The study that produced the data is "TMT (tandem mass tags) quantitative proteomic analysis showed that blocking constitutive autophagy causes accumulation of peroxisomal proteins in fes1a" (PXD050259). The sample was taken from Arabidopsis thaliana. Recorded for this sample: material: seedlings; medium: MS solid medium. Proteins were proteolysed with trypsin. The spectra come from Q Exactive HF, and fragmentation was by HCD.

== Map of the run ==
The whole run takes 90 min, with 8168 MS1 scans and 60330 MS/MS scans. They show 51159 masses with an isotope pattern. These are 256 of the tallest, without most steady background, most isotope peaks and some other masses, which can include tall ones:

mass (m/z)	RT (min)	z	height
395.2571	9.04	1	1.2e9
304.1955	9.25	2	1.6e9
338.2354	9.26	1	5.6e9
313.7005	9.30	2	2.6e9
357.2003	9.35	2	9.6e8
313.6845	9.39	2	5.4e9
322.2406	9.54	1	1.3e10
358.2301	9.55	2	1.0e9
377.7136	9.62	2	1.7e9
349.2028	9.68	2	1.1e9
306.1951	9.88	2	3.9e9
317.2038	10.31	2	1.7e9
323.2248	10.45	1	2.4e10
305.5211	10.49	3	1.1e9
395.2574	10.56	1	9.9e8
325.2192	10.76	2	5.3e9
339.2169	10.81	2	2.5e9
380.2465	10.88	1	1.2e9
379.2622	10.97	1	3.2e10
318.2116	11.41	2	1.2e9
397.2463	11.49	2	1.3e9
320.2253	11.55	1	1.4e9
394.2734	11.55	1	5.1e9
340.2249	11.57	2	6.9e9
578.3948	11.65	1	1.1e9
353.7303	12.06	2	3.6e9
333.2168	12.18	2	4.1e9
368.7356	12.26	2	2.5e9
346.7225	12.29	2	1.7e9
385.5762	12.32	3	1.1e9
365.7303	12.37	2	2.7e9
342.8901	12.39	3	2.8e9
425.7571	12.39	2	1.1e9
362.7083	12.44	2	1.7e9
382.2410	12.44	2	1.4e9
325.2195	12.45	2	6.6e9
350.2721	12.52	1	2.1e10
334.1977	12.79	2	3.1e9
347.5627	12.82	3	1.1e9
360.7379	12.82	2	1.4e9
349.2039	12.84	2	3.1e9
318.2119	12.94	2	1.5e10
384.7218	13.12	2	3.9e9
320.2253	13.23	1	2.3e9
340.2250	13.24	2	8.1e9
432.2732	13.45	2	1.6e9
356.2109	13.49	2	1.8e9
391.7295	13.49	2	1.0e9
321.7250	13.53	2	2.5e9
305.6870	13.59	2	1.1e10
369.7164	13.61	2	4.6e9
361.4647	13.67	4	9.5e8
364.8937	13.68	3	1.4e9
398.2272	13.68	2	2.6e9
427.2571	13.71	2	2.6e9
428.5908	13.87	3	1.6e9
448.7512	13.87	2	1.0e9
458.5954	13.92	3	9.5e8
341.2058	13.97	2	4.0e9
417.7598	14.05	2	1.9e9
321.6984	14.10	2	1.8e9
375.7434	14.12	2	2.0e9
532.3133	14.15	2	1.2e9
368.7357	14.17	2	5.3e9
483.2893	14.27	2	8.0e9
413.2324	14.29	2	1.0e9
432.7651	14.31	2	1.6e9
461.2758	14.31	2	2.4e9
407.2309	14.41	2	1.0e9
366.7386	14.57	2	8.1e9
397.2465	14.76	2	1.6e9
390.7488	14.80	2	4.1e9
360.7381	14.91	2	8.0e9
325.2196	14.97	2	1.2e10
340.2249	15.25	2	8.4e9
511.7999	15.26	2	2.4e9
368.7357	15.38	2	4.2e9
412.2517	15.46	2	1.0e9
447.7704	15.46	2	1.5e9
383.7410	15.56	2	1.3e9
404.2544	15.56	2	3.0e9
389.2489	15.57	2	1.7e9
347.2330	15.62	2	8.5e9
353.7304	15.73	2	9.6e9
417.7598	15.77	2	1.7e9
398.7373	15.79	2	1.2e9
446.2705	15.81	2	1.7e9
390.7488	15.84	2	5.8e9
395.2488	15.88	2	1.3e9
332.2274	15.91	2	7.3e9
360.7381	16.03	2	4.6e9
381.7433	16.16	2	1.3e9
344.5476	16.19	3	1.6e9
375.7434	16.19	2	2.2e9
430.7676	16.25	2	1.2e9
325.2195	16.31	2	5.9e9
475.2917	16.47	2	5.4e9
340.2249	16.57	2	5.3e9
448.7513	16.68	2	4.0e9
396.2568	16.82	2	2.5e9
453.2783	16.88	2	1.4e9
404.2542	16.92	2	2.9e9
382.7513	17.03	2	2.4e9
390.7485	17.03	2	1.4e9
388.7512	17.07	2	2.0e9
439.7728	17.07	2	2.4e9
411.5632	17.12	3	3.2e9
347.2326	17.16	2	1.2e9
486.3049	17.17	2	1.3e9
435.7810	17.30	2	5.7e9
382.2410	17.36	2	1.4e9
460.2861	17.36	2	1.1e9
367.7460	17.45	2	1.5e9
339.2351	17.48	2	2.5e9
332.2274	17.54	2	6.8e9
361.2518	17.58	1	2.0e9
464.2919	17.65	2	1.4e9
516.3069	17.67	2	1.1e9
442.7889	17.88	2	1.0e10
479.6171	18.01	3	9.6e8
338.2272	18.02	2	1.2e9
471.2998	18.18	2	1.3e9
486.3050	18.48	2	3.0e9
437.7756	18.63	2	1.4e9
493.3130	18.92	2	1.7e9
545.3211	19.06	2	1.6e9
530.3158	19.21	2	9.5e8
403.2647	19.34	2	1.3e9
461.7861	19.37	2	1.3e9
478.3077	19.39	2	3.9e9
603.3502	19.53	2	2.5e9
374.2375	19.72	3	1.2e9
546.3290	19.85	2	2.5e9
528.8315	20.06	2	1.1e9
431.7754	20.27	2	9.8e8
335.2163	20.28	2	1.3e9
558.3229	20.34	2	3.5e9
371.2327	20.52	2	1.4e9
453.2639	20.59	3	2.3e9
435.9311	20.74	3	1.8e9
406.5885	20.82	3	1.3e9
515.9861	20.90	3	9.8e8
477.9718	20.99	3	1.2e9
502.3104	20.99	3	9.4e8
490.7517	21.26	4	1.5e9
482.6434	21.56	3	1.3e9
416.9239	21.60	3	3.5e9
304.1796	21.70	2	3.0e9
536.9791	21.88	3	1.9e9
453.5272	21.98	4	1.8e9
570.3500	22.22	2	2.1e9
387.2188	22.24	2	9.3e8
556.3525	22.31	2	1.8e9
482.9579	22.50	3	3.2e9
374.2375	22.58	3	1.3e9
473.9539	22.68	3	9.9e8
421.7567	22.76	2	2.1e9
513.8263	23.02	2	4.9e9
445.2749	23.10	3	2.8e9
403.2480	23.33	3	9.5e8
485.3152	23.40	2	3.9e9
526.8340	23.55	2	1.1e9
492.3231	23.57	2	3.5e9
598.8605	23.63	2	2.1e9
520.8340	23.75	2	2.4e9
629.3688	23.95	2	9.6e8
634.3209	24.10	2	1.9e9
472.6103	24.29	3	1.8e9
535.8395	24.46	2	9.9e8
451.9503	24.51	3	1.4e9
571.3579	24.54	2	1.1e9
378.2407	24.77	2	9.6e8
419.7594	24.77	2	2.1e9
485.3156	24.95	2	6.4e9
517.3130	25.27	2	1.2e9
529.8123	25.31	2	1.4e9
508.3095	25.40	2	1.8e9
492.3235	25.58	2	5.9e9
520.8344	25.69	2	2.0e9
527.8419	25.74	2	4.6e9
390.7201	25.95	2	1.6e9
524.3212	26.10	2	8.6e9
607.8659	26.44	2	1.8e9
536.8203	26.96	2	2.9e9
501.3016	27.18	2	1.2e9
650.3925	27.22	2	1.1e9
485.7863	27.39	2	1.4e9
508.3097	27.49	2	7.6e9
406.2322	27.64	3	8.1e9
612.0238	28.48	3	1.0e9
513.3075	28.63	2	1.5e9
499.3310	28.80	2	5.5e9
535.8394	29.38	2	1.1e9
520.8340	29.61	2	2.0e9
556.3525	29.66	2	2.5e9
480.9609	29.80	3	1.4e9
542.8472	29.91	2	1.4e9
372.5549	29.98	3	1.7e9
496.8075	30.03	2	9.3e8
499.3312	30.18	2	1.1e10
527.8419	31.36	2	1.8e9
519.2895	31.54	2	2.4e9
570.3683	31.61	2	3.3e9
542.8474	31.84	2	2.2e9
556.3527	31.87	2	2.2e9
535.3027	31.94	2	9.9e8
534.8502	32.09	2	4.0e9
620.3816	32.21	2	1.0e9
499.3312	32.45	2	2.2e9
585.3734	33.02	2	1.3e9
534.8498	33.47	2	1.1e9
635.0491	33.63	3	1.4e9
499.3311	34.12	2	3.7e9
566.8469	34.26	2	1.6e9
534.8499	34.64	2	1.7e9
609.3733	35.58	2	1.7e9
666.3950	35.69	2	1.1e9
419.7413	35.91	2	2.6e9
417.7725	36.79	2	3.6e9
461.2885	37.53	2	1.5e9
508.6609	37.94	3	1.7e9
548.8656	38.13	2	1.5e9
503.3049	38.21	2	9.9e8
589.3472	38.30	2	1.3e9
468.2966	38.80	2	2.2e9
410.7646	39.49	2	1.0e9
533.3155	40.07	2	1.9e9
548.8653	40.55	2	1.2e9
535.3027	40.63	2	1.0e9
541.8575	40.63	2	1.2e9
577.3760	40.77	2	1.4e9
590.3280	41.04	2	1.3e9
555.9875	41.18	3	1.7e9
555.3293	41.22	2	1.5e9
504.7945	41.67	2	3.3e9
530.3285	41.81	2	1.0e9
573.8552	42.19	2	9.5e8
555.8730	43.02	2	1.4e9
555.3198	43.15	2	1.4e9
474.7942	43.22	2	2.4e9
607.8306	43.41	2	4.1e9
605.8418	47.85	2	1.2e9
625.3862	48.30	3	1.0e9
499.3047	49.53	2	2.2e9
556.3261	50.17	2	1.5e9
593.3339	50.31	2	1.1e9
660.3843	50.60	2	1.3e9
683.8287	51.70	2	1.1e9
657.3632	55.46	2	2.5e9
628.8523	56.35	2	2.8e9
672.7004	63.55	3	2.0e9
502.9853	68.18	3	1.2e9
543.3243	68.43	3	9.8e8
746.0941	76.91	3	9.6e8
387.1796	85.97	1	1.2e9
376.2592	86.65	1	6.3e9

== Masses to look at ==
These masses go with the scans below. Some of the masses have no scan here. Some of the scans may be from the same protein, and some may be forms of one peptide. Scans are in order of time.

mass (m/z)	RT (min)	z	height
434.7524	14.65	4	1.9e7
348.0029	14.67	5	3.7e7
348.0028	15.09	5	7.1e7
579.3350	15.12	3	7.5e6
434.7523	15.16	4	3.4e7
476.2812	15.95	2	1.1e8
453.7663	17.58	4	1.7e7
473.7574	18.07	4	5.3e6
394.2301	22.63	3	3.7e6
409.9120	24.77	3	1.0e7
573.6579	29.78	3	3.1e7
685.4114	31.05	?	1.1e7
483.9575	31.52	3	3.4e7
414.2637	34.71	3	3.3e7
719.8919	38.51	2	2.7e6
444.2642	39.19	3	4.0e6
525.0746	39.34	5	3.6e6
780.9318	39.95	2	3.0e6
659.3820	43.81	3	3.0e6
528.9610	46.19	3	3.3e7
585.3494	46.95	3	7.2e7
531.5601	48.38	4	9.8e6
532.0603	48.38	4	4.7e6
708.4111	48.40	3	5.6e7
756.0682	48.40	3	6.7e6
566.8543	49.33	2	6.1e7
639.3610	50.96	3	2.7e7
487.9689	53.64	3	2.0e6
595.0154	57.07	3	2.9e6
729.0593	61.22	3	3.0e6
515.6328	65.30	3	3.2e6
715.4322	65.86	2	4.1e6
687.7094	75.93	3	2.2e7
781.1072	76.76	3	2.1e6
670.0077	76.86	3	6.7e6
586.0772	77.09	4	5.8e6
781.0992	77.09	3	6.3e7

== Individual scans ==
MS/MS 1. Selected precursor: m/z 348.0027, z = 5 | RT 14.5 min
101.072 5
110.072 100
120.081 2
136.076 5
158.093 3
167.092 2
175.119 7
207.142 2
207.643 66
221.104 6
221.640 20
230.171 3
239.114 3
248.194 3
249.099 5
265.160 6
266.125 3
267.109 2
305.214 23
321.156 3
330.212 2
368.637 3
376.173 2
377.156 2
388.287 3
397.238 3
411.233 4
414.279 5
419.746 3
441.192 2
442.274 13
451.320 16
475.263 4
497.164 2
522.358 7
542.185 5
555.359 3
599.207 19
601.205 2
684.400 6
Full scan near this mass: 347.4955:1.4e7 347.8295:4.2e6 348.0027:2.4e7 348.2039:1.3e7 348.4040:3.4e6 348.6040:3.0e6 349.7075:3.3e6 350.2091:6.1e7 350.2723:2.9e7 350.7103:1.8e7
Top hit: [TMTpro]-HLEHQQHAK[TMTpro]
Match confidence: near certain, 99%
What each peak is:
y1 451.320
y2 522.358
y3++ 330.212
b1 442.274
b1++ 221.640
b2 555.359
b3 684.400
b4++ 411.233
b5++ 475.263
a1 414.279
internal-EH-CO 239.114
internal-EH-H2O 249.099
internal-HQ 266.125
internal-EH 267.109
Q immonium 101.072
H immonium 110.072
cleaved tag 305.214

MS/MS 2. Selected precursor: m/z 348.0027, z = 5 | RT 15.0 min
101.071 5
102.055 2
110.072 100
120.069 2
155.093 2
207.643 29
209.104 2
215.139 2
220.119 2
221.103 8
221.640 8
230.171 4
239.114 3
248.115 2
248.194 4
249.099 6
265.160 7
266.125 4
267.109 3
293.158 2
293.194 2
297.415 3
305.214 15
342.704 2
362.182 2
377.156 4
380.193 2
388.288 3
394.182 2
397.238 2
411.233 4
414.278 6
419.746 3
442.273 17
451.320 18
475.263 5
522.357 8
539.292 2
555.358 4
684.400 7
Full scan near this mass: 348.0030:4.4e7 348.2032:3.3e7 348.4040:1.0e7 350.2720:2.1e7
Same precursor as scan 1. Shared peaks include that scan's b1, b1++, b2, b3, b4++, b5++, y1 and y2.
Top hit: [TMTpro]-HLEHQQHAK[TMTpro]
Match confidence: near certain, 99%
What each peak is:
y1 451.320
y2 522.357
b1 442.273
b1++ 221.640
b2 555.358
b3 684.400
b3++ 342.704
b4++ 411.233
b5++ 475.263
b6++ 539.292
a1 414.278
internal-HA 209.104
internal-EH-CO 239.114
internal-EH-H2O 249.099
internal-HQ 266.125
internal-EH 267.109
internal-LEH-H2O 362.182
internal-LEH 380.193
internal-HQQ 394.182
Q immonium 101.071
E immonium 102.055
H immonium 110.072
cleaved tag 305.214

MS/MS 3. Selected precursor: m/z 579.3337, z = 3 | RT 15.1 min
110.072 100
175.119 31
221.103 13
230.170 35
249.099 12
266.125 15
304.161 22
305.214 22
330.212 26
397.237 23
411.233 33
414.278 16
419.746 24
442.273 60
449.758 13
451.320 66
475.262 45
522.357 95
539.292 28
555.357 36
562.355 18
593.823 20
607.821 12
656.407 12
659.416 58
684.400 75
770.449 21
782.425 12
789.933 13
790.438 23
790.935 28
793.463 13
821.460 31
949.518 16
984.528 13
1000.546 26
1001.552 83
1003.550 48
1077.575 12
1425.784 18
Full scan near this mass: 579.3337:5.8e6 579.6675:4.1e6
The same neutral mass as scan 1, in a different charge state. Recurring here: scan 1's b1, b2, b3, b4++, b5++, y1, y2 and y3++.
Top hit: [TMTpro]-HLEHQQHAK[TMTpro]
Match confidence: near certain, 99%
What each peak is:
y1 451.320
y2 522.357
y3 659.416
y3++ 330.212
b1 442.273
b2 555.357
b3 684.400
b4 821.460
b4++ 411.233
b5 949.518
b5++ 475.262
b6 1077.575
b6++ 539.292
b7++ 607.821
y4-NH3 770.449
y5-NH3++ 449.758
a1 414.278
a3 656.407
a4 793.463
internal-HQ 266.125
H immonium 110.072
cleaved tag 305.214

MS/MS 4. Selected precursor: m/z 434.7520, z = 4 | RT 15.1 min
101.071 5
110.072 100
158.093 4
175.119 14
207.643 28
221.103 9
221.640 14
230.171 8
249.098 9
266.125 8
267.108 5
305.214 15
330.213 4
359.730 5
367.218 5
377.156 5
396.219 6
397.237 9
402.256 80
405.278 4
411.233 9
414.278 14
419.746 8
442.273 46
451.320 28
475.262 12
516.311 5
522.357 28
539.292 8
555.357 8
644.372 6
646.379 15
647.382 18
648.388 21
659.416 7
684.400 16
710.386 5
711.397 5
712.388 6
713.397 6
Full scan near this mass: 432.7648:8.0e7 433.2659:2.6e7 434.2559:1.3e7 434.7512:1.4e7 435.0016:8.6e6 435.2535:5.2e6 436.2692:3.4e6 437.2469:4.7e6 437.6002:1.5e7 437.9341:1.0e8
The same neutral mass as scan 3, in a different charge state and at about the same time. Recurring here: that scan's b3, b4++, b5++, b6++, y1, y2, y3 and y3++.
Top hit: [TMTpro]-HLEHQQHAK[TMTpro]
Match confidence: near certain, 99%
What each peak is:
y1 451.320
y2 522.357
y3 659.416
y3++ 330.213
b1 442.273
b1++ 221.640
b2 555.357
b3 684.400
b4++ 411.233
b5++ 475.262
b6++ 539.292
a1 414.278
internal-EH-H2O 249.098
internal-HQ 266.125
internal-EH 267.108
Q immonium 101.071
H immonium 110.072
cleaved tag 305.214

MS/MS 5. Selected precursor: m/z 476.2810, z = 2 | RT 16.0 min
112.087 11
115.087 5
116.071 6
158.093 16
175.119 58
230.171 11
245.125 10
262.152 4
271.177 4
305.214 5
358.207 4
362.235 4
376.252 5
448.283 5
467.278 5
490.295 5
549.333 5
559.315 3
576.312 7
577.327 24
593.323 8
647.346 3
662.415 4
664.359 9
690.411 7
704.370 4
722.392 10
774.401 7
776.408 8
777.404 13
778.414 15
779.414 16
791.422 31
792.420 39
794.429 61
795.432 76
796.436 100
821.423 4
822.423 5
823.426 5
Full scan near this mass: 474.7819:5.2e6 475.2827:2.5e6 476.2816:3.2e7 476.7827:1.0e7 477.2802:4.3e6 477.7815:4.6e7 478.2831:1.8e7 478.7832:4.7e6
Top hit: [TMTpro]-AGGSISR
Match confidence: likely, 75%
Not ruled out: another sequence or form (long shot, 25%)
What each peak is:
y1 175.119
y2 262.152
y6 576.312
b1 376.252
b3 490.295
b4 577.327
b5 690.411
y1-NH3 158.093
y2-NH3 245.125
y3-NH3 358.207
b4-H2O 559.315
a4 549.333
a5 662.415
parent-H2O++ 467.278
R-NH3 immonium 112.087
cleaved tag 305.214

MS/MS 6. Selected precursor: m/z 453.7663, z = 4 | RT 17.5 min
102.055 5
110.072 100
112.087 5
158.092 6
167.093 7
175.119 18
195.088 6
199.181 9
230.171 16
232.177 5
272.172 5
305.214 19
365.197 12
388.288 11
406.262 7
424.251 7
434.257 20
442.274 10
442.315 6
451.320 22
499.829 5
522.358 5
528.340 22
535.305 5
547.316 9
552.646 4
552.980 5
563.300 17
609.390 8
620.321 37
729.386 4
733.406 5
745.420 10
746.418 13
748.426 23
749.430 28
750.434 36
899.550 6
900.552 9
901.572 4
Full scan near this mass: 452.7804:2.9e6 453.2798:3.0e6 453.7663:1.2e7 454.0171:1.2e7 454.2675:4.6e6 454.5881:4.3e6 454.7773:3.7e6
Top hit: [TMTpro]-EEGHGDK[TMTpro]K[TMTpro]
Match confidence: near certain, 99%
What each peak is:
y1 451.320
y2++ 442.315
y3++ 499.829
y4++ 528.340
b1 434.257
b2 563.300
b3 620.321
a1 406.262
a2 535.305
internal-GH-CO 167.093
internal-GH 195.088
E immonium 102.055
H immonium 110.072
cleaved tag 305.214

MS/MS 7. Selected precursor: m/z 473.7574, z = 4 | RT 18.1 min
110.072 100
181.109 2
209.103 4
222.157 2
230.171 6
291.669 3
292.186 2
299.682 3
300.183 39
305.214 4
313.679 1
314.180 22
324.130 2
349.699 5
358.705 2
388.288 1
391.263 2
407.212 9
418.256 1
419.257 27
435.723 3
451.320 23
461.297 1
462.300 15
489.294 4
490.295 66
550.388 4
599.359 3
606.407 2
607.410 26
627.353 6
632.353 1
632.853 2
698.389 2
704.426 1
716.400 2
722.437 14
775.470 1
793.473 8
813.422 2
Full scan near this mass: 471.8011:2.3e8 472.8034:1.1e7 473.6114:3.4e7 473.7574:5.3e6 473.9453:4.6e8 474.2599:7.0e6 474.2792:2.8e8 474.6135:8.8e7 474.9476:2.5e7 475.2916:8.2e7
Top hit: [TMTpro]-GGAFDDGVFDGVK[TMTpro]
Match confidence: very likely, 95%
What each peak is:
y1 451.320
y2 550.388
y3 607.410
y4 722.437
b2 419.257
b3 490.295
y4-H2O 704.426
a2 391.263
a3 462.300
cleaved tag 305.214

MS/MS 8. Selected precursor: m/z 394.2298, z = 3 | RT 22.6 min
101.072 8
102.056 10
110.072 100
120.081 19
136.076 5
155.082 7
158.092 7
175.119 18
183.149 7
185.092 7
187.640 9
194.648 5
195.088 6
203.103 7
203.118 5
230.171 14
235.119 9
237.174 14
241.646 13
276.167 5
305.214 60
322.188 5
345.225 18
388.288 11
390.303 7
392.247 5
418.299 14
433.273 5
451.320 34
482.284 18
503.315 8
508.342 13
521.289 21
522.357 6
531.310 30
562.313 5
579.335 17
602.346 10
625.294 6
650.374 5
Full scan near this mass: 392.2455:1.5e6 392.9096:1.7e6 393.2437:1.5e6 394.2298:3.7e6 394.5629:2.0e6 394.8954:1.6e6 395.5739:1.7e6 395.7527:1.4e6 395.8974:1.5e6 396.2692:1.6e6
Top hit: [TMTpro]-PEAPHGLR
Match confidence: near certain, 99%
What each peak is:
y1 175.119
y3 345.225
y4 482.284
y4++ 241.646
y5 579.335
y6 650.374
b2 531.310
b3 602.346
y1-NH3 158.092
y5-NH3 562.313
a2 503.315
internal-HG 195.088
internal-PH 235.119
E immonium 102.056
H immonium 110.072
cleaved tag 305.214

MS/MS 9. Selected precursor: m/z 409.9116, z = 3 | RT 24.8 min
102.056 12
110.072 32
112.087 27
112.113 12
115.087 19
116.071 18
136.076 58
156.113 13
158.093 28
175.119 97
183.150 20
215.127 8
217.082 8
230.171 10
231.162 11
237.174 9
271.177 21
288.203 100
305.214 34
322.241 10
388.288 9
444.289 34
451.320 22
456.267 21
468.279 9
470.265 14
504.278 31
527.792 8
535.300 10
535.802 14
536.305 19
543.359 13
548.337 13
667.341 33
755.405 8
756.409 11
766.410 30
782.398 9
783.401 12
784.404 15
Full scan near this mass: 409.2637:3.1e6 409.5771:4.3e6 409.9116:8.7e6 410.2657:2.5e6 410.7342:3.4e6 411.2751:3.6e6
Top hit: [TMTpro]-RVYSEIR selected as M+1
Match confidence: near certain, 99%
What each peak is:
y1 175.119
y2 288.203
y4 504.278
y5 667.341
y6 766.410
b1++ 231.162
b5++ 470.265
y1-NH3 158.093
y2-NH3 271.177
b2-NH3 543.359
internal-SE 217.082
E immonium 102.056
R-NH3 immonium 112.087
Y immonium 136.076
cleaved tag 305.214

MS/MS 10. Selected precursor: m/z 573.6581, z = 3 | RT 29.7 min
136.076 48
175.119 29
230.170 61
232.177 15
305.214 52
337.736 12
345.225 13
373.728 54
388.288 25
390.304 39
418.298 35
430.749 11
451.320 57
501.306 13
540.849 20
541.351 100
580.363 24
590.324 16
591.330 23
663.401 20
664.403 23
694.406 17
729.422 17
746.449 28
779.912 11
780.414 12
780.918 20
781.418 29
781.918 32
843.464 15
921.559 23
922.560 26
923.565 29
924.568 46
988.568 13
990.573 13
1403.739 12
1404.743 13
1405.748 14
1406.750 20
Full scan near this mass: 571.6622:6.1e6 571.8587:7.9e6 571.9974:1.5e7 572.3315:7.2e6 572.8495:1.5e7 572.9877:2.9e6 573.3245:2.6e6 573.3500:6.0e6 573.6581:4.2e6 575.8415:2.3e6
Top hit: [TMTpro]-RGLDNYNEK[TMTpro] selected as M+2
Match confidence: near certain, 99%
What each peak is:
y1 451.320
y2 580.363
y3 694.406
b4 746.449
b4++ 373.728
b5++ 430.749
b2-NH3 501.306
b4-NH3 729.422
b5-NH3 843.464
Y immonium 136.076
cleaved tag 305.214

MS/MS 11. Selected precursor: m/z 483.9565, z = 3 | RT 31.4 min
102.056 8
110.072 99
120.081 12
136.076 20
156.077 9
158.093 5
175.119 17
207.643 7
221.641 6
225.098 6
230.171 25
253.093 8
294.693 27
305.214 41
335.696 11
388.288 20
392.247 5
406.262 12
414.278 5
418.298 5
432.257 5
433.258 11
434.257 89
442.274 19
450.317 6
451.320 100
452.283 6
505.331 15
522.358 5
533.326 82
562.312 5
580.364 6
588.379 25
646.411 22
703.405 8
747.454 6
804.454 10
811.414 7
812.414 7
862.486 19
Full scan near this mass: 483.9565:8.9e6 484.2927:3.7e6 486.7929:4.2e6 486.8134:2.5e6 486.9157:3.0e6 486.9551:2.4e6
Top hit: [TMTpro]-EVITDHK[TMTpro]
Match confidence: near certain, 99%
What each peak is:
y1 451.320
y2 588.379
y2++ 294.693
y3 703.405
y4 804.454
b1 434.257
b2 533.326
b3 646.411
b4 747.454
b5 862.486
a1 406.262
a2 505.331
internal-DH-CO 225.098
internal-DH 253.093
E immonium 102.056
H immonium 110.072
cleaved tag 305.214

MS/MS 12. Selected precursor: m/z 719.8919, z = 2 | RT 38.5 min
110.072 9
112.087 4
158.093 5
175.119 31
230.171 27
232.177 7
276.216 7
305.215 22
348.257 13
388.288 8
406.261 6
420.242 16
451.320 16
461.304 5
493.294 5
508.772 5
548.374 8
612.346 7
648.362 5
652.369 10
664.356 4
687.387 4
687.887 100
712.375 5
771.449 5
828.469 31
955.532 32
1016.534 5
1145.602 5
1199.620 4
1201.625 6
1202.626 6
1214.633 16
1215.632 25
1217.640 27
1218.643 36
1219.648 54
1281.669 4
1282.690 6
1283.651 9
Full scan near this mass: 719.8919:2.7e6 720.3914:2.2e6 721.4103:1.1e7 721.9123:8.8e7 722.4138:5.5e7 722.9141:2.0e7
Top hit: [TMTpro]-DTM[Oxidation]NINALAR
Match confidence: very likely, 90%
What each peak is:
y1 175.119
y7 771.449
b1 420.242
y1-NH3 158.093
y9-CH4SO 955.532
b7-CH4SO 1016.534
a2 493.294
parent-CH4SO++ 687.887
R-NH3 immonium 112.087
cleaved tag 305.215

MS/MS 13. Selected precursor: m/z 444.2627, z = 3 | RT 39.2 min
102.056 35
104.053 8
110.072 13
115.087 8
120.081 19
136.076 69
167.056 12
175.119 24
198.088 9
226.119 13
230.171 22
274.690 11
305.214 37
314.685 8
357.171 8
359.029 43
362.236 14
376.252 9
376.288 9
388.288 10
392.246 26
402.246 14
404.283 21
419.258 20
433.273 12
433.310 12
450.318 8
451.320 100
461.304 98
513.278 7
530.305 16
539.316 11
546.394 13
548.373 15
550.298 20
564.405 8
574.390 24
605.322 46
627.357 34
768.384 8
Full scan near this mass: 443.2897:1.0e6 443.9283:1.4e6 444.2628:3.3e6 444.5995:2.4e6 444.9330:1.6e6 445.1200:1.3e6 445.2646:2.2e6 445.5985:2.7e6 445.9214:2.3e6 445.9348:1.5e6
Top hit: [TMTpro]-VGIEPQVQR selected as M+1
Match confidence: very likely, 90%
What each peak is:
y1 175.119
y3 402.246
y4 530.305
y5 627.357
b1 404.283
b2 461.304
b3 574.390
y4-NH3 513.278
a1 376.288
a2 433.310
a3 546.394
E immonium 102.056
cleaved tag 305.214

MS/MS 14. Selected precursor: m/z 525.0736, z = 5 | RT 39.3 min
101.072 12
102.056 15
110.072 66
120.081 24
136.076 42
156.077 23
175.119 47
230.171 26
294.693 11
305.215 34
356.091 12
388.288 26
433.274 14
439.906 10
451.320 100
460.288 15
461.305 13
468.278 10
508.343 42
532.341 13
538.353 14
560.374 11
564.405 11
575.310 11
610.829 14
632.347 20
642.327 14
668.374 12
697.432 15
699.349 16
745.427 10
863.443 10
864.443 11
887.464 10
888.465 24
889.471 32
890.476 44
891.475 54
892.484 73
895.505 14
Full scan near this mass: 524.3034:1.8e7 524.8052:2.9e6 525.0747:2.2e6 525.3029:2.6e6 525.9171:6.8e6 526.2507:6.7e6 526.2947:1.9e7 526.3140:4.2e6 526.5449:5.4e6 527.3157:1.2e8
Top hit: no reliable match

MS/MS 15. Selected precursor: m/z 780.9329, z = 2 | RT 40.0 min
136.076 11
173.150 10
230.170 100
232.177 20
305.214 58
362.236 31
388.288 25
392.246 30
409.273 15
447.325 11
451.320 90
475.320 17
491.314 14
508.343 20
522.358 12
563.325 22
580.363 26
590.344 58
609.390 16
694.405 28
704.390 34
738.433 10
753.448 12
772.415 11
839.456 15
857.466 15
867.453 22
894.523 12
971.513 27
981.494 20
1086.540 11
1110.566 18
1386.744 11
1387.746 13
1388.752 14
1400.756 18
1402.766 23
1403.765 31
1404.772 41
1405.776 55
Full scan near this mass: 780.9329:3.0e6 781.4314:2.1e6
Top hit: [TMTpro]-GLDNYNEK[TMTpro]
Match confidence: near certain, 99%
What each peak is:
y1 451.320
y2 580.363
y3 694.405
y4 857.466
y5 971.513
y6 1086.540
b1 362.236
b2 475.320
b3 590.344
b4 704.390
b5 867.453
b6 981.494
y4-H2O 839.456
a2 447.325
parent-NH3++ 772.415
Y immonium 136.076
cleaved tag 305.214

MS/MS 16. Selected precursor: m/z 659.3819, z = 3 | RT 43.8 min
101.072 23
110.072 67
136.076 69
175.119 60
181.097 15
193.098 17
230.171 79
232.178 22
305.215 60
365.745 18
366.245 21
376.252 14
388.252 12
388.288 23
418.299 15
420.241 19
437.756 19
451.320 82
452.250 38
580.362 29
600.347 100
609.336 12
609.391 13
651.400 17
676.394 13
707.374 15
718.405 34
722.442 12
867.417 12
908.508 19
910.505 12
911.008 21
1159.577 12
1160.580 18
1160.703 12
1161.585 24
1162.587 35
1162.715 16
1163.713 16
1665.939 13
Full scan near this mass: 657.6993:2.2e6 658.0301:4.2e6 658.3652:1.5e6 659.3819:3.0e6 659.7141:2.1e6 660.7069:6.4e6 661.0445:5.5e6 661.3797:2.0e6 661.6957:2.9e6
Top hit: [TMTpro]-DSK[TMTpro]EWAAEK[TMTpro]
Match confidence: near certain, 99%
What each peak is:
y1 451.320
y2 580.362
y3 651.400
y4 722.442
b1 420.241
cleaved tag 305.215

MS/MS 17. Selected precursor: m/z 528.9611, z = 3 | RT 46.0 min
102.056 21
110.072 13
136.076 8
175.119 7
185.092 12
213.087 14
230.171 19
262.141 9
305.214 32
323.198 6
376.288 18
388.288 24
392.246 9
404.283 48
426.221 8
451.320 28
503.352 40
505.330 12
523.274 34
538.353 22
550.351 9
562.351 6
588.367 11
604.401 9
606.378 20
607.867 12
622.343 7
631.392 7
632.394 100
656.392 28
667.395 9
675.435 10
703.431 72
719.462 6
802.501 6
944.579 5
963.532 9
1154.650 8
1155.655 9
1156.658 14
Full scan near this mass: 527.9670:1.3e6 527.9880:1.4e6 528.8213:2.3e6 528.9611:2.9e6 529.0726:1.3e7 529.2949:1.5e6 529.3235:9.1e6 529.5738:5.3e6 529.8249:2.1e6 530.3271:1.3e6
Top hit: [TMTpro]-SLTLEDVPGHGR
Match confidence: near certain, 99%
What each peak is:
y1 175.119
y4 426.221
y5 523.274
y5++ 262.141
y6 622.343
b1 392.246
b2 505.330
b3 606.378
b4 719.462
b6 963.532
b3-H2O 588.367
E immonium 102.056
H immonium 110.072
cleaved tag 305.214
Another precursor seems to contribute: [TMTpro]-VVEAVPDK[TMTpro]ESK[TMTpro] (4+, m/z 529.07): y1 451.320, b2 503.352, y2 538.353, b3 632.394, y3 667.395, b4 703.431, b5 802.501

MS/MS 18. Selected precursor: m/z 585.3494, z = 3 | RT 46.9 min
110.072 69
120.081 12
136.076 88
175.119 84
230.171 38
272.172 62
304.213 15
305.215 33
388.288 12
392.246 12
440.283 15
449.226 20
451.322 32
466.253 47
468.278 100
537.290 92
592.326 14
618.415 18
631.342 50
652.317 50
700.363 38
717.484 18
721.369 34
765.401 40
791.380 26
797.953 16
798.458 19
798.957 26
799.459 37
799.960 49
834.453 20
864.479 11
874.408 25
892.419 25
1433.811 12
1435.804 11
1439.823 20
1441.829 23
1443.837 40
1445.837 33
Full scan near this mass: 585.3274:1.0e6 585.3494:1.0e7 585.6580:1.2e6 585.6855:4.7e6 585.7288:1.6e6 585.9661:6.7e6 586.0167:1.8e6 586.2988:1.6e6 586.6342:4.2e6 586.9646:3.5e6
Top hit: [TMTpro]-SEAELLAEK[TMTpro]R
Match confidence: very likely, 90%
What each peak is:
y1 175.119
y2++ 304.213
b1 392.246
b3 592.326
b4 721.369
b5 834.453
cleaved tag 305.215
Another precursor seems to contribute: [TMTpro]-YYC[Carbamidomethyl]TVIDAPGHR (3+, m/z 585.97): y4 466.253, y5 537.290, b2 631.342, y6 652.317, y7 765.401, b4 892.419

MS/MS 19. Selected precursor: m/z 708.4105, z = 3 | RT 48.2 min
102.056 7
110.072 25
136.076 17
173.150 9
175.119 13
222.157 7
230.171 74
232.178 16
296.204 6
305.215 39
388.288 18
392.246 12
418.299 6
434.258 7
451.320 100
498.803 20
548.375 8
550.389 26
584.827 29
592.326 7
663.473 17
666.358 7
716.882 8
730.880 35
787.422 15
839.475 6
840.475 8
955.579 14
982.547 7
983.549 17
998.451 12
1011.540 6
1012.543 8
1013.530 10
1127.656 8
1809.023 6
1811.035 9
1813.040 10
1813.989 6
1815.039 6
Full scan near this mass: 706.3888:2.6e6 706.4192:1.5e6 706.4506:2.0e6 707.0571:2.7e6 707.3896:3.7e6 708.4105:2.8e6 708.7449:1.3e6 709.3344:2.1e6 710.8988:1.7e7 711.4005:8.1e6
Top hit: [TMTpro]-SK[TMTpro]GDGDYELVK[TMTpro]
Match confidence: near certain, 99%
What each peak is:
y1 451.320
y2 550.389
y3 663.473
y5 955.579
b1 392.246
b4++ 498.803
b6++ 584.827
b7++ 666.358
b8++ 730.880
b9++ 787.422
E immonium 102.056
Y immonium 136.076
cleaved tag 305.215

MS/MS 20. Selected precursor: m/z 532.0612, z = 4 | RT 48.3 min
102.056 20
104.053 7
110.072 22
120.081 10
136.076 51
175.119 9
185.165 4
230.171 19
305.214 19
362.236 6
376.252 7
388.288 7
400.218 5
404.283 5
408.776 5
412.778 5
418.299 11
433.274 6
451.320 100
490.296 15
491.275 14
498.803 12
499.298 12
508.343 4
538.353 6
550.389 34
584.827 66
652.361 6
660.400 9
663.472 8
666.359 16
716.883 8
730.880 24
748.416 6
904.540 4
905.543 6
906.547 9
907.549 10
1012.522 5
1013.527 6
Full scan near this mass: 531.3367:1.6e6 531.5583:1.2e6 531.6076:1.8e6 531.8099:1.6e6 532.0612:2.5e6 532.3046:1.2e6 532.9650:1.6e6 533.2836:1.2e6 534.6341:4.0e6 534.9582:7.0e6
Top hit: [TMTpro]-SK[TMTpro]GDGDYELVK[TMTpro] selected as M+2
Match confidence: near certain, 99%
What each peak is:
y1 451.320
y2 550.389
y3 663.472
b2++ 412.778
b4++ 498.803
b6++ 584.827
b7++ 666.359
b8++ 730.880
E immonium 102.056
Y immonium 136.076
cleaved tag 305.214

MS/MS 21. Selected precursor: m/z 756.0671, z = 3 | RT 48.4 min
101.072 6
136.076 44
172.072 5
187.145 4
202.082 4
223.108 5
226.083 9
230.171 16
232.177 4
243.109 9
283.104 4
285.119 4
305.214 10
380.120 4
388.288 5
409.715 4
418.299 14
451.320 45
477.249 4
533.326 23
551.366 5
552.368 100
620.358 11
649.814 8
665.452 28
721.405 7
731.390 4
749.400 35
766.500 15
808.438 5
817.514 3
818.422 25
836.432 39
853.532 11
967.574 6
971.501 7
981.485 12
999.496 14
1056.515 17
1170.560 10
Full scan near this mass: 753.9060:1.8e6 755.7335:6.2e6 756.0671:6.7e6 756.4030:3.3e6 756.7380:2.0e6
Top hit: [TMTpro]-LDSESYGNQNSTITK[TMTpro] selected as M+1
Match confidence: near certain, 99%
What each peak is:
y1 451.320
y2 552.368
y3 665.452
y4 766.500
y5 853.532
y6 967.574
b1 418.299
b2 533.326
b3 620.358
b4 749.400
b5 836.432
b6 999.496
b7 1056.515
b8 1170.560
b4-H2O 731.390
b5-H2O 818.422
b6-H2O 981.485
a4 721.405
a5 808.438
a6 971.501
internal-GN 172.072
internal-NS 202.082
internal-NQ 243.109
Q immonium 101.072
Y immonium 136.076
cleaved tag 305.214

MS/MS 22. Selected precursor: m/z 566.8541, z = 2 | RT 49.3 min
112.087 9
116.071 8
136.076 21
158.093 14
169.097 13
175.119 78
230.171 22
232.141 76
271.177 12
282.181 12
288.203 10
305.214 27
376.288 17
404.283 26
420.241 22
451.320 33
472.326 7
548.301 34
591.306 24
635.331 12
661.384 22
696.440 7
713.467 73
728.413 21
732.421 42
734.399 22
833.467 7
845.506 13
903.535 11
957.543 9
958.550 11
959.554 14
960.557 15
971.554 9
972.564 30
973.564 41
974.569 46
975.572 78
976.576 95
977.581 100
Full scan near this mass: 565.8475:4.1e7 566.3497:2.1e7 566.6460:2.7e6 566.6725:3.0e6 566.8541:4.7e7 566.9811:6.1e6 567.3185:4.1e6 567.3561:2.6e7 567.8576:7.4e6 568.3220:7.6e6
Top hit: [TMTpro]-DQIAIIR
Match confidence: near certain, 99%
What each peak is:
y1 175.119
y2 288.203
y4 472.326
y6 713.467
b1 420.241
b2 548.301
b3 661.384
b4 732.421
b5 845.506
y1-NH3 158.093
y2-NH3 271.177
y6-NH3 696.440
R-NH3 immonium 112.087
cleaved tag 305.214

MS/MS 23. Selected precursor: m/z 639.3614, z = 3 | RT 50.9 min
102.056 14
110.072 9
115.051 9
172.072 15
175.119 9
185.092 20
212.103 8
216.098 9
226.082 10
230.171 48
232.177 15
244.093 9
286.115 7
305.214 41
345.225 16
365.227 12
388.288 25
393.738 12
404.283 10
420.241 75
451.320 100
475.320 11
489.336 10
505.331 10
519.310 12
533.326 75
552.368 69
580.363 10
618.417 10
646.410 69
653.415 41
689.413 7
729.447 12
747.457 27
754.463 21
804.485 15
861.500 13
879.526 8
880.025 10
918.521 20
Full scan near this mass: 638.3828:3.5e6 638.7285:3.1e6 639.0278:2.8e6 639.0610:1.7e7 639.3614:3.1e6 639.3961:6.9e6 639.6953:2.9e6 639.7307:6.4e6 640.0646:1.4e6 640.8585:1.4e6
Top hit: [TMTpro]-DLLTGGGNETTTK[TMTpro] selected as M+1
Match confidence: near certain, 99%
What each peak is:
y1 451.320
y2 552.368
y3 653.415
y4 754.463
b1 420.241
b2 533.326
b3 646.410
b4 747.457
b5 804.485
b6 861.500
b7 918.521
b4-H2O 729.447
a2 505.331
a3 618.417
internal-GG 115.051
internal-GN 172.072
internal-TGG 216.098
internal-NE-H2O 226.082
internal-NE 244.093
internal-GGGN 286.115
E immonium 102.056
cleaved tag 305.214

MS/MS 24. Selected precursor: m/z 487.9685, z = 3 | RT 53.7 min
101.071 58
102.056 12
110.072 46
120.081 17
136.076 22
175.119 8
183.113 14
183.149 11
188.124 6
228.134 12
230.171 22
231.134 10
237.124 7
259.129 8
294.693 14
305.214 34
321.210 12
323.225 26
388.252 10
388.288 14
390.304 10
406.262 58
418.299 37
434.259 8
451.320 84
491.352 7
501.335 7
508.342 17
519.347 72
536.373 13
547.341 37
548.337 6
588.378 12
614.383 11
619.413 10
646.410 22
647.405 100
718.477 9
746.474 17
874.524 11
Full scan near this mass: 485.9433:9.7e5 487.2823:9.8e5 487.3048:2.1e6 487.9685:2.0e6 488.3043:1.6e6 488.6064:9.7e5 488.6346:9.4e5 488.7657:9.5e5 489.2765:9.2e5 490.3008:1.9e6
Top hit: [TMTpro]-LEVLDHK[TMTpro]
Match confidence: near certain, 98%
What each peak is:
y1 451.320
y2 588.378
y2++ 294.693
b1 418.299
b2 547.341
b3 646.410
b5 874.524
a1 390.304
a2 519.347
E immonium 102.056
H immonium 110.072
cleaved tag 305.214

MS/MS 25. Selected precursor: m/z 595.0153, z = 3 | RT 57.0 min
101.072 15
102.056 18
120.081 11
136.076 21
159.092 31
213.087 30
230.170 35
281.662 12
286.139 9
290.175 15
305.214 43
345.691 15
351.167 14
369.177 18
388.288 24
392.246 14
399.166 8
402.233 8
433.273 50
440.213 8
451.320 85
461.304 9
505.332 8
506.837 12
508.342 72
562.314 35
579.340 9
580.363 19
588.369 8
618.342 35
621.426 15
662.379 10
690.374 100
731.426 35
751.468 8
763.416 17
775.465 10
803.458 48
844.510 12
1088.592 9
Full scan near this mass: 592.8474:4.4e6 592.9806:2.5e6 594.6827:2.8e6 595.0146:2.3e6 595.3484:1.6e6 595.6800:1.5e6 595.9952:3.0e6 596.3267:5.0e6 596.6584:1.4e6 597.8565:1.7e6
Top hit: [TMTpro]-QEQLLDGVSGK[TMTpro] selected as M+1
Match confidence: near certain, 99%
What each peak is:
y1 451.320
y2 508.342
y5 751.468
b1 433.273
b2 562.314
b3 690.374
b4 803.458
b7 1088.592
a3 662.379
a4 775.465
internal-LDG 286.139
Q immonium 101.072
E immonium 102.056
cleaved tag 305.214

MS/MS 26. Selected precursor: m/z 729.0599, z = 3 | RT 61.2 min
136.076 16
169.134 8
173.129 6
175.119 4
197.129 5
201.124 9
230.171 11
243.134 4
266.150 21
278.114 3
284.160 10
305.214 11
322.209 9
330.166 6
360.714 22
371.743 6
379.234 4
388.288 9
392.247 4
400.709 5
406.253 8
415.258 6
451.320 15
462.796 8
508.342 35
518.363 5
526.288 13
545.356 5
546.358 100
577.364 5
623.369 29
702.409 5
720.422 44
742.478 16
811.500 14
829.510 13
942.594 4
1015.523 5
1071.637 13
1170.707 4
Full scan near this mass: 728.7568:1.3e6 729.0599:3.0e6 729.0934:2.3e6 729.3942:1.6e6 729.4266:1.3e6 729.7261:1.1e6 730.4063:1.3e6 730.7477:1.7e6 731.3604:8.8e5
Top hit: [TMTpro]-SMPVDK[TMTpro]MEEVAQGR
Match confidence: toss-up, 60%
Not ruled out: another sequence or form (toss-up, 40%)
What each peak is:
y1 175.119
b1 392.247
cleaved tag 305.214

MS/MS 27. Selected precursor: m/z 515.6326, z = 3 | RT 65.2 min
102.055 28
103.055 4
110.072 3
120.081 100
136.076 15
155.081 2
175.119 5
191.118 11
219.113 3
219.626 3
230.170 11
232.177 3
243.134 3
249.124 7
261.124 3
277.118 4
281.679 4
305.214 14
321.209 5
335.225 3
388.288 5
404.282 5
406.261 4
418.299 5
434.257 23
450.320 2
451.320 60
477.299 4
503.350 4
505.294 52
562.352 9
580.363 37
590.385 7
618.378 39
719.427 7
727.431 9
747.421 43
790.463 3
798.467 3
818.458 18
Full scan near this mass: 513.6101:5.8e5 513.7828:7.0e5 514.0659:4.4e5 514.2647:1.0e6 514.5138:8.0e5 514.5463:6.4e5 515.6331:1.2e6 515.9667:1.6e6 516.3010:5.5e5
Top hit: [TMTpro]-EALEAFEK[TMTpro]
Match confidence: near certain, 99%
What each peak is:
y1 451.320
y2 580.363
y3 727.431
y4 798.467
b1 434.257
b2 505.294
b3 618.378
b4 747.421
b5 818.458
y2-H2O 562.352
y2-H2O++ 281.679
a1 406.261
a2 477.299
a3 590.385
a4 719.427
a5 790.463
internal-AF-CO 191.118
internal-AF 219.113
internal-LE 243.134
internal-FE-CO 249.124
internal-FE 277.118
E immonium 102.055
F immonium 120.081
cleaved tag 305.214

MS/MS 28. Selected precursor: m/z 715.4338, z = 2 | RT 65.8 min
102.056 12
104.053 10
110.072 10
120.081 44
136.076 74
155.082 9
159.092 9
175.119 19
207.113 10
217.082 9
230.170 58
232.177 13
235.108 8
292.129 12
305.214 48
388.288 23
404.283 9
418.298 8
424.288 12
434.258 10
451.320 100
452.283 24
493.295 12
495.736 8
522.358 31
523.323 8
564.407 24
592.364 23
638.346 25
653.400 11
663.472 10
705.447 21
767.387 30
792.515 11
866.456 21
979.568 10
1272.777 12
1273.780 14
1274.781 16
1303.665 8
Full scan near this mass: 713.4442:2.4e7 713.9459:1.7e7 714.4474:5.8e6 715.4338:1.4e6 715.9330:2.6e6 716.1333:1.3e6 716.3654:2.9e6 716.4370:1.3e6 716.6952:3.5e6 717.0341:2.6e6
Top hit: [TMTpro]-FADEVLK[TMTpro]
Match confidence: near certain, 99%
What each peak is:
y1 451.320
y2 564.407
y3 663.472
y4 792.515
b1 452.283
b2 523.323
b3 638.346
b4 767.387
b5 866.456
a1 424.288
E immonium 102.056
F immonium 120.081
cleaved tag 305.214

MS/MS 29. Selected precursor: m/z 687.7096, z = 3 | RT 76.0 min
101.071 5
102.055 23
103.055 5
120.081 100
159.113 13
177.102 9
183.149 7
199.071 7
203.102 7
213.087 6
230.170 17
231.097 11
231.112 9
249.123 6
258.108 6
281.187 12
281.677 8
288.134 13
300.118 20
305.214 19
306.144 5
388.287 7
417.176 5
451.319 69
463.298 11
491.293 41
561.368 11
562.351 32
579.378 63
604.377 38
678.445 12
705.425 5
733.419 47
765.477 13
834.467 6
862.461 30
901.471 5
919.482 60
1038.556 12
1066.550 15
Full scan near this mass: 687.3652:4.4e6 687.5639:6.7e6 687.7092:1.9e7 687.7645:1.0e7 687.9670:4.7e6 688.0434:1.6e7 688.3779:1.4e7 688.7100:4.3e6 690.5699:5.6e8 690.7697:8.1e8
Top hit: [TMTpro]-WLEEGFTESVQK[TMTpro]
Match confidence: near certain, 99%
What each peak is:
y1 451.319
y2 579.378
y3 678.445
y4 765.477
b1 491.293
b2 604.377
b3 733.419
b4 862.461
b5 919.482
b6 1066.550
y2-H2O 561.368
y2-NH3 562.351
y2-NH3++ 281.677
b5-H2O 901.471
a1 463.298
a3 705.425
a4 834.467
a6 1038.556
internal-TE-CO 203.102
internal-TE-H2O 213.087
internal-TE 231.097
internal-FT-H2O 231.112
internal-FT 249.123
internal-GFT-H2O 288.134
internal-GFT 306.144
Q immonium 101.071
E immonium 102.055
F immonium 120.081
cleaved tag 305.214

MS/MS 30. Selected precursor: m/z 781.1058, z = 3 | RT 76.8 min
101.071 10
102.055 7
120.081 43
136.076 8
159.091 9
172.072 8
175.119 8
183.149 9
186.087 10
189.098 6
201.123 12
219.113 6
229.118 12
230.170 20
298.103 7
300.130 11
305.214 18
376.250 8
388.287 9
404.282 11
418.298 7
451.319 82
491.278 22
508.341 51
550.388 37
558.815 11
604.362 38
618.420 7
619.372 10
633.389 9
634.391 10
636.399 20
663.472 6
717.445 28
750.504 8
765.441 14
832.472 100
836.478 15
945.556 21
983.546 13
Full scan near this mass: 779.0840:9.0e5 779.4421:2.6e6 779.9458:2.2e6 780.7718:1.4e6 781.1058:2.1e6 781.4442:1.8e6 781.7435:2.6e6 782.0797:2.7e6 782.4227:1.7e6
Top hit: [TMTpro]-ADLLDINGQIFAEQGK[TMTpro] selected as M+1
Match confidence: very likely, 90%
Not ruled out: [TMTpro]-ADLLDIN[Deamidated]GQIFAEQGK[TMTpro] (long shot, 5%)
Either deamidation, or the instrument picked a heavier isotope.
What each peak is for the leading candidate:
y1 451.319
y2 508.341
y3 636.399
y4 765.441
y5 836.478
y6 983.546
b1 376.250
b2 491.278
b3 604.362
b4 717.445
b5 832.472
b6 945.556
y3-NH3 619.372
internal-NG 172.072
internal-GQ 186.087
internal-DL-CO 201.123
internal-FA 219.113
internal-DL 229.118
internal-NGQ 300.130
Q immonium 101.071
E immonium 102.055
F immonium 120.081
cleaved tag 305.214

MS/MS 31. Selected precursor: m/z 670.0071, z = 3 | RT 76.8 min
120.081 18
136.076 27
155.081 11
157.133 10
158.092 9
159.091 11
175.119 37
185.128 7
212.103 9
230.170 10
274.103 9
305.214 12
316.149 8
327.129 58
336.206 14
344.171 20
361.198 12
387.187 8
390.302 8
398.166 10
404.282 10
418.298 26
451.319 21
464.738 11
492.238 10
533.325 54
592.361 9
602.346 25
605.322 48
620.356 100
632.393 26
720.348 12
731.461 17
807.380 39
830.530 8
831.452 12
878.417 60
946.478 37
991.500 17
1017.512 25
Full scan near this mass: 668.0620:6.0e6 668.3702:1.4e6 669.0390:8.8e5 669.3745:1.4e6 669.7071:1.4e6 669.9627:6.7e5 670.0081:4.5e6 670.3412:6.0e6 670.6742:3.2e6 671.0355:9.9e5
Top hit: [TMTpro]-IDSPGGDALASDLMWR
Match confidence: near certain, 99%
What each peak is:
y1 175.119
y2 361.198
y3 492.238
y4 605.322
y5 720.348
y6 807.380
y7 878.417
y8 991.500
b1 418.298
b2 533.325
b3 620.356
b6 831.452
b7 946.478
b8 1017.512
y1-NH3 158.092
y2-NH3 344.171
b3-H2O 602.346
a1 390.302
a3 592.361
internal-PG 155.081
internal-AL-CO 157.133
internal-AL 185.128
internal-PGG 212.103
internal-ASD 274.103
internal-SDL 316.149
internal-PGGD 327.129
internal-LASD 387.187
internal-PGGDA 398.166
W immonium 159.091
cleaved tag 305.214

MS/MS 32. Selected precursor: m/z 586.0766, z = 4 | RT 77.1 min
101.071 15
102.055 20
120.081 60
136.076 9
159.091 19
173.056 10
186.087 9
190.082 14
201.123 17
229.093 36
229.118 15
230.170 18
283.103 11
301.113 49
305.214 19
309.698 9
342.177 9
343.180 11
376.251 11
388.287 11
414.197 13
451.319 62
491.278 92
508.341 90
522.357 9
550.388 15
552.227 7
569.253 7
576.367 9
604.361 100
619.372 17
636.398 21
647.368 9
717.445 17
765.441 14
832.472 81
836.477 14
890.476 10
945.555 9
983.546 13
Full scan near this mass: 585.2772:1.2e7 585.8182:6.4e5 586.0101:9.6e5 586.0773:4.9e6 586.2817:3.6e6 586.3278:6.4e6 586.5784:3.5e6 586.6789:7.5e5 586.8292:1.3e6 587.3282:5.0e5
Top hit: [TMTpro]-ADLLDIN[Deamidated]GQIFAEQGK[TMTpro]
Match confidence: very likely, 85%
Not ruled out: another sequence or form (long shot, 15%)
What each peak is:
y1 451.319
y2 508.341
y3 636.398
y4 765.441
y5 836.477
y6 983.546
b1 376.251
b2 491.278
b3 604.361
b4 717.445
b5 832.472
b6 945.555
y3-NH3 619.372
a3 576.367
internal-N[Deamidated]G 173.056
internal-GQ 186.087
internal-DL-CO 201.123
internal-DL 229.118
internal-N[Deamidated]GQ 301.113
internal-IN[Deamidated]GQ 414.197
Q immonium 101.071
E immonium 102.055
F immonium 120.081
cleaved tag 305.214

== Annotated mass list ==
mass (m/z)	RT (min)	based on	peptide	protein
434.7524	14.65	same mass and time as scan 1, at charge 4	[TMTpro]-HLEHQQHAK[TMTpro]	AT4g30010/F6G3_40 (Q9SZV4)
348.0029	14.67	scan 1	[TMTpro]-HLEHQQHAK[TMTpro]	AT4g30010/F6G3_40 (Q9SZV4)
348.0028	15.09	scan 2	[TMTpro]-HLEHQQHAK[TMTpro]	AT4g30010/F6G3_40 (Q9SZV4)
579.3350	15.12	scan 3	[TMTpro]-HLEHQQHAK[TMTpro]	AT4g30010/F6G3_40 (Q9SZV4)
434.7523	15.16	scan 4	[TMTpro]-HLEHQQHAK[TMTpro]	AT4g30010/F6G3_40 (Q9SZV4)
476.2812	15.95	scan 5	[TMTpro]-AGGSISR (uncertain)	SPPA, if the peptide is right
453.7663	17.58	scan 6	[TMTpro]-EEGHGDK[TMTpro]K[TMTpro]	LOX1
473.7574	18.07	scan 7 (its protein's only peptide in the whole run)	[TMTpro]-GGAFDDGVFDGVK[TMTpro]	MBP2 (A0A178WH63) (or a close relative) (rests on one peptide)
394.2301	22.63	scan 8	[TMTpro]-PEAPHGLR	LOX1
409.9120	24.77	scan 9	[TMTpro]-RVYSEIR selected as M+1	AT4g30010/F6G3_40 (Q9SZV4)
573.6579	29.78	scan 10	[TMTpro]-RGLDNYNEK[TMTpro] selected as M+2	AT4g30010/F6G3_40 (Q9SZV4)
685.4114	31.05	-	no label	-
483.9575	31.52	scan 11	[TMTpro]-EVITDHK[TMTpro]	At5g58330
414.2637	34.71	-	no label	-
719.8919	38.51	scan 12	[TMTpro]-DTM[Oxidation]NINALAR	LOX1 (or a close relative)
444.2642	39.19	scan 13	[TMTpro]-VGIEPQVQR selected as M+1	SPPA
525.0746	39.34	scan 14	no label	-
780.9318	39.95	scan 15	[TMTpro]-GLDNYNEK[TMTpro]	AT4g30010/F6G3_40 (Q9SZV4)
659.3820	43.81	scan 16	[TMTpro]-DSK[TMTpro]EWAAEK[TMTpro]	LOX1
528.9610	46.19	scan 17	[TMTpro]-SLTLEDVPGHGR	LOX1
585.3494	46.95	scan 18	[TMTpro]-SEAELLAEK[TMTpro]R	At5g58330
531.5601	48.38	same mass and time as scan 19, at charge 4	[TMTpro]-SK[TMTpro]GDGDYELVK[TMTpro]	At5g58330
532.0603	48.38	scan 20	[TMTpro]-SK[TMTpro]GDGDYELVK[TMTpro] selected as M+2	At5g58330
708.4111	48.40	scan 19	[TMTpro]-SK[TMTpro]GDGDYELVK[TMTpro]	At5g58330
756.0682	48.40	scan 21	[TMTpro]-LDSESYGNQNSTITK[TMTpro] selected as M+1	LOX1
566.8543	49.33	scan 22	[TMTpro]-DQIAIIR	SPPA
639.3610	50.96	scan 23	[TMTpro]-DLLTGGGNETTTK[TMTpro] selected as M+1	LOX1
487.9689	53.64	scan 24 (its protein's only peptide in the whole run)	[TMTpro]-LEVLDHK[TMTpro]	YUP8H12R.36 (rests on one peptide)
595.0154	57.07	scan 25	[TMTpro]-QEQLLDGVSGK[TMTpro] selected as M+1	SPPA
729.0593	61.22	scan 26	[TMTpro]-SMPVDK[TMTpro]MEEVAQGR (uncertain)	SPPA, if the peptide is right
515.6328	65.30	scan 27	[TMTpro]-EALEAFEK[TMTpro]	LOX1
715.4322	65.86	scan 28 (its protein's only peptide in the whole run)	[TMTpro]-FADEVLK[TMTpro]	TRAPPC5 (rests on one peptide)
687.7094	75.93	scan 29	[TMTpro]-WLEEGFTESVQK[TMTpro]	At5g58330
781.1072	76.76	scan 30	[TMTpro]-ADLLDINGQIFAEQGK[TMTpro] selected as M+1	At5g58330
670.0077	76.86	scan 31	[TMTpro]-IDSPGGDALASDLMWR	SPPA
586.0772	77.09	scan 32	[TMTpro]-ADLLDIN[Deamidated]GQIFAEQGK[TMTpro]	At5g58330
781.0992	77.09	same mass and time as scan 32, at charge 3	[TMTpro]-ADLLDIN[Deamidated]GQIFAEQGK[TMTpro]	At5g58330

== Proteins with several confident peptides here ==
- Scans 1, 2, 3, 4, 9, 10 and 15: 4 peptides of AT4g30010/F6G3_40 (At4g30010, Q9SZV4). These scans cover residues 5-11, 37-45 and 77-85 of its 90 residues.
- Scans 6, 8, 12, 16, 17, 21, 23 and 27: 8 peptides of Linoleate 9S-lipoxygenase 1 (LOX1, Q06327). These scans cover residues 7-19, 127-138, 391-405, 554-563, 616-623, 675-682 and 789-805 of its 859 residues. 1 of the peptides could also come from a close relative.
- Scans 11, 18, 19, 20, 29, 30 and 32: 5 peptides of Malate dehydrogenase [NADP], chloroplastic (At5g58330, Q8H1E2). These scans cover residues 194-209, 302-320, 383-393 and 408-417 of its 443 residues.
- Scans 13, 22, 25 and 31: 4 peptides of Serine protease SPPA, chloroplastic (SPPA, Q9C9C0). These scans cover residues 76-86, 248-256, 374-380 and 424-439 of its 677 residues. Scans 5 and 26 may belong here too.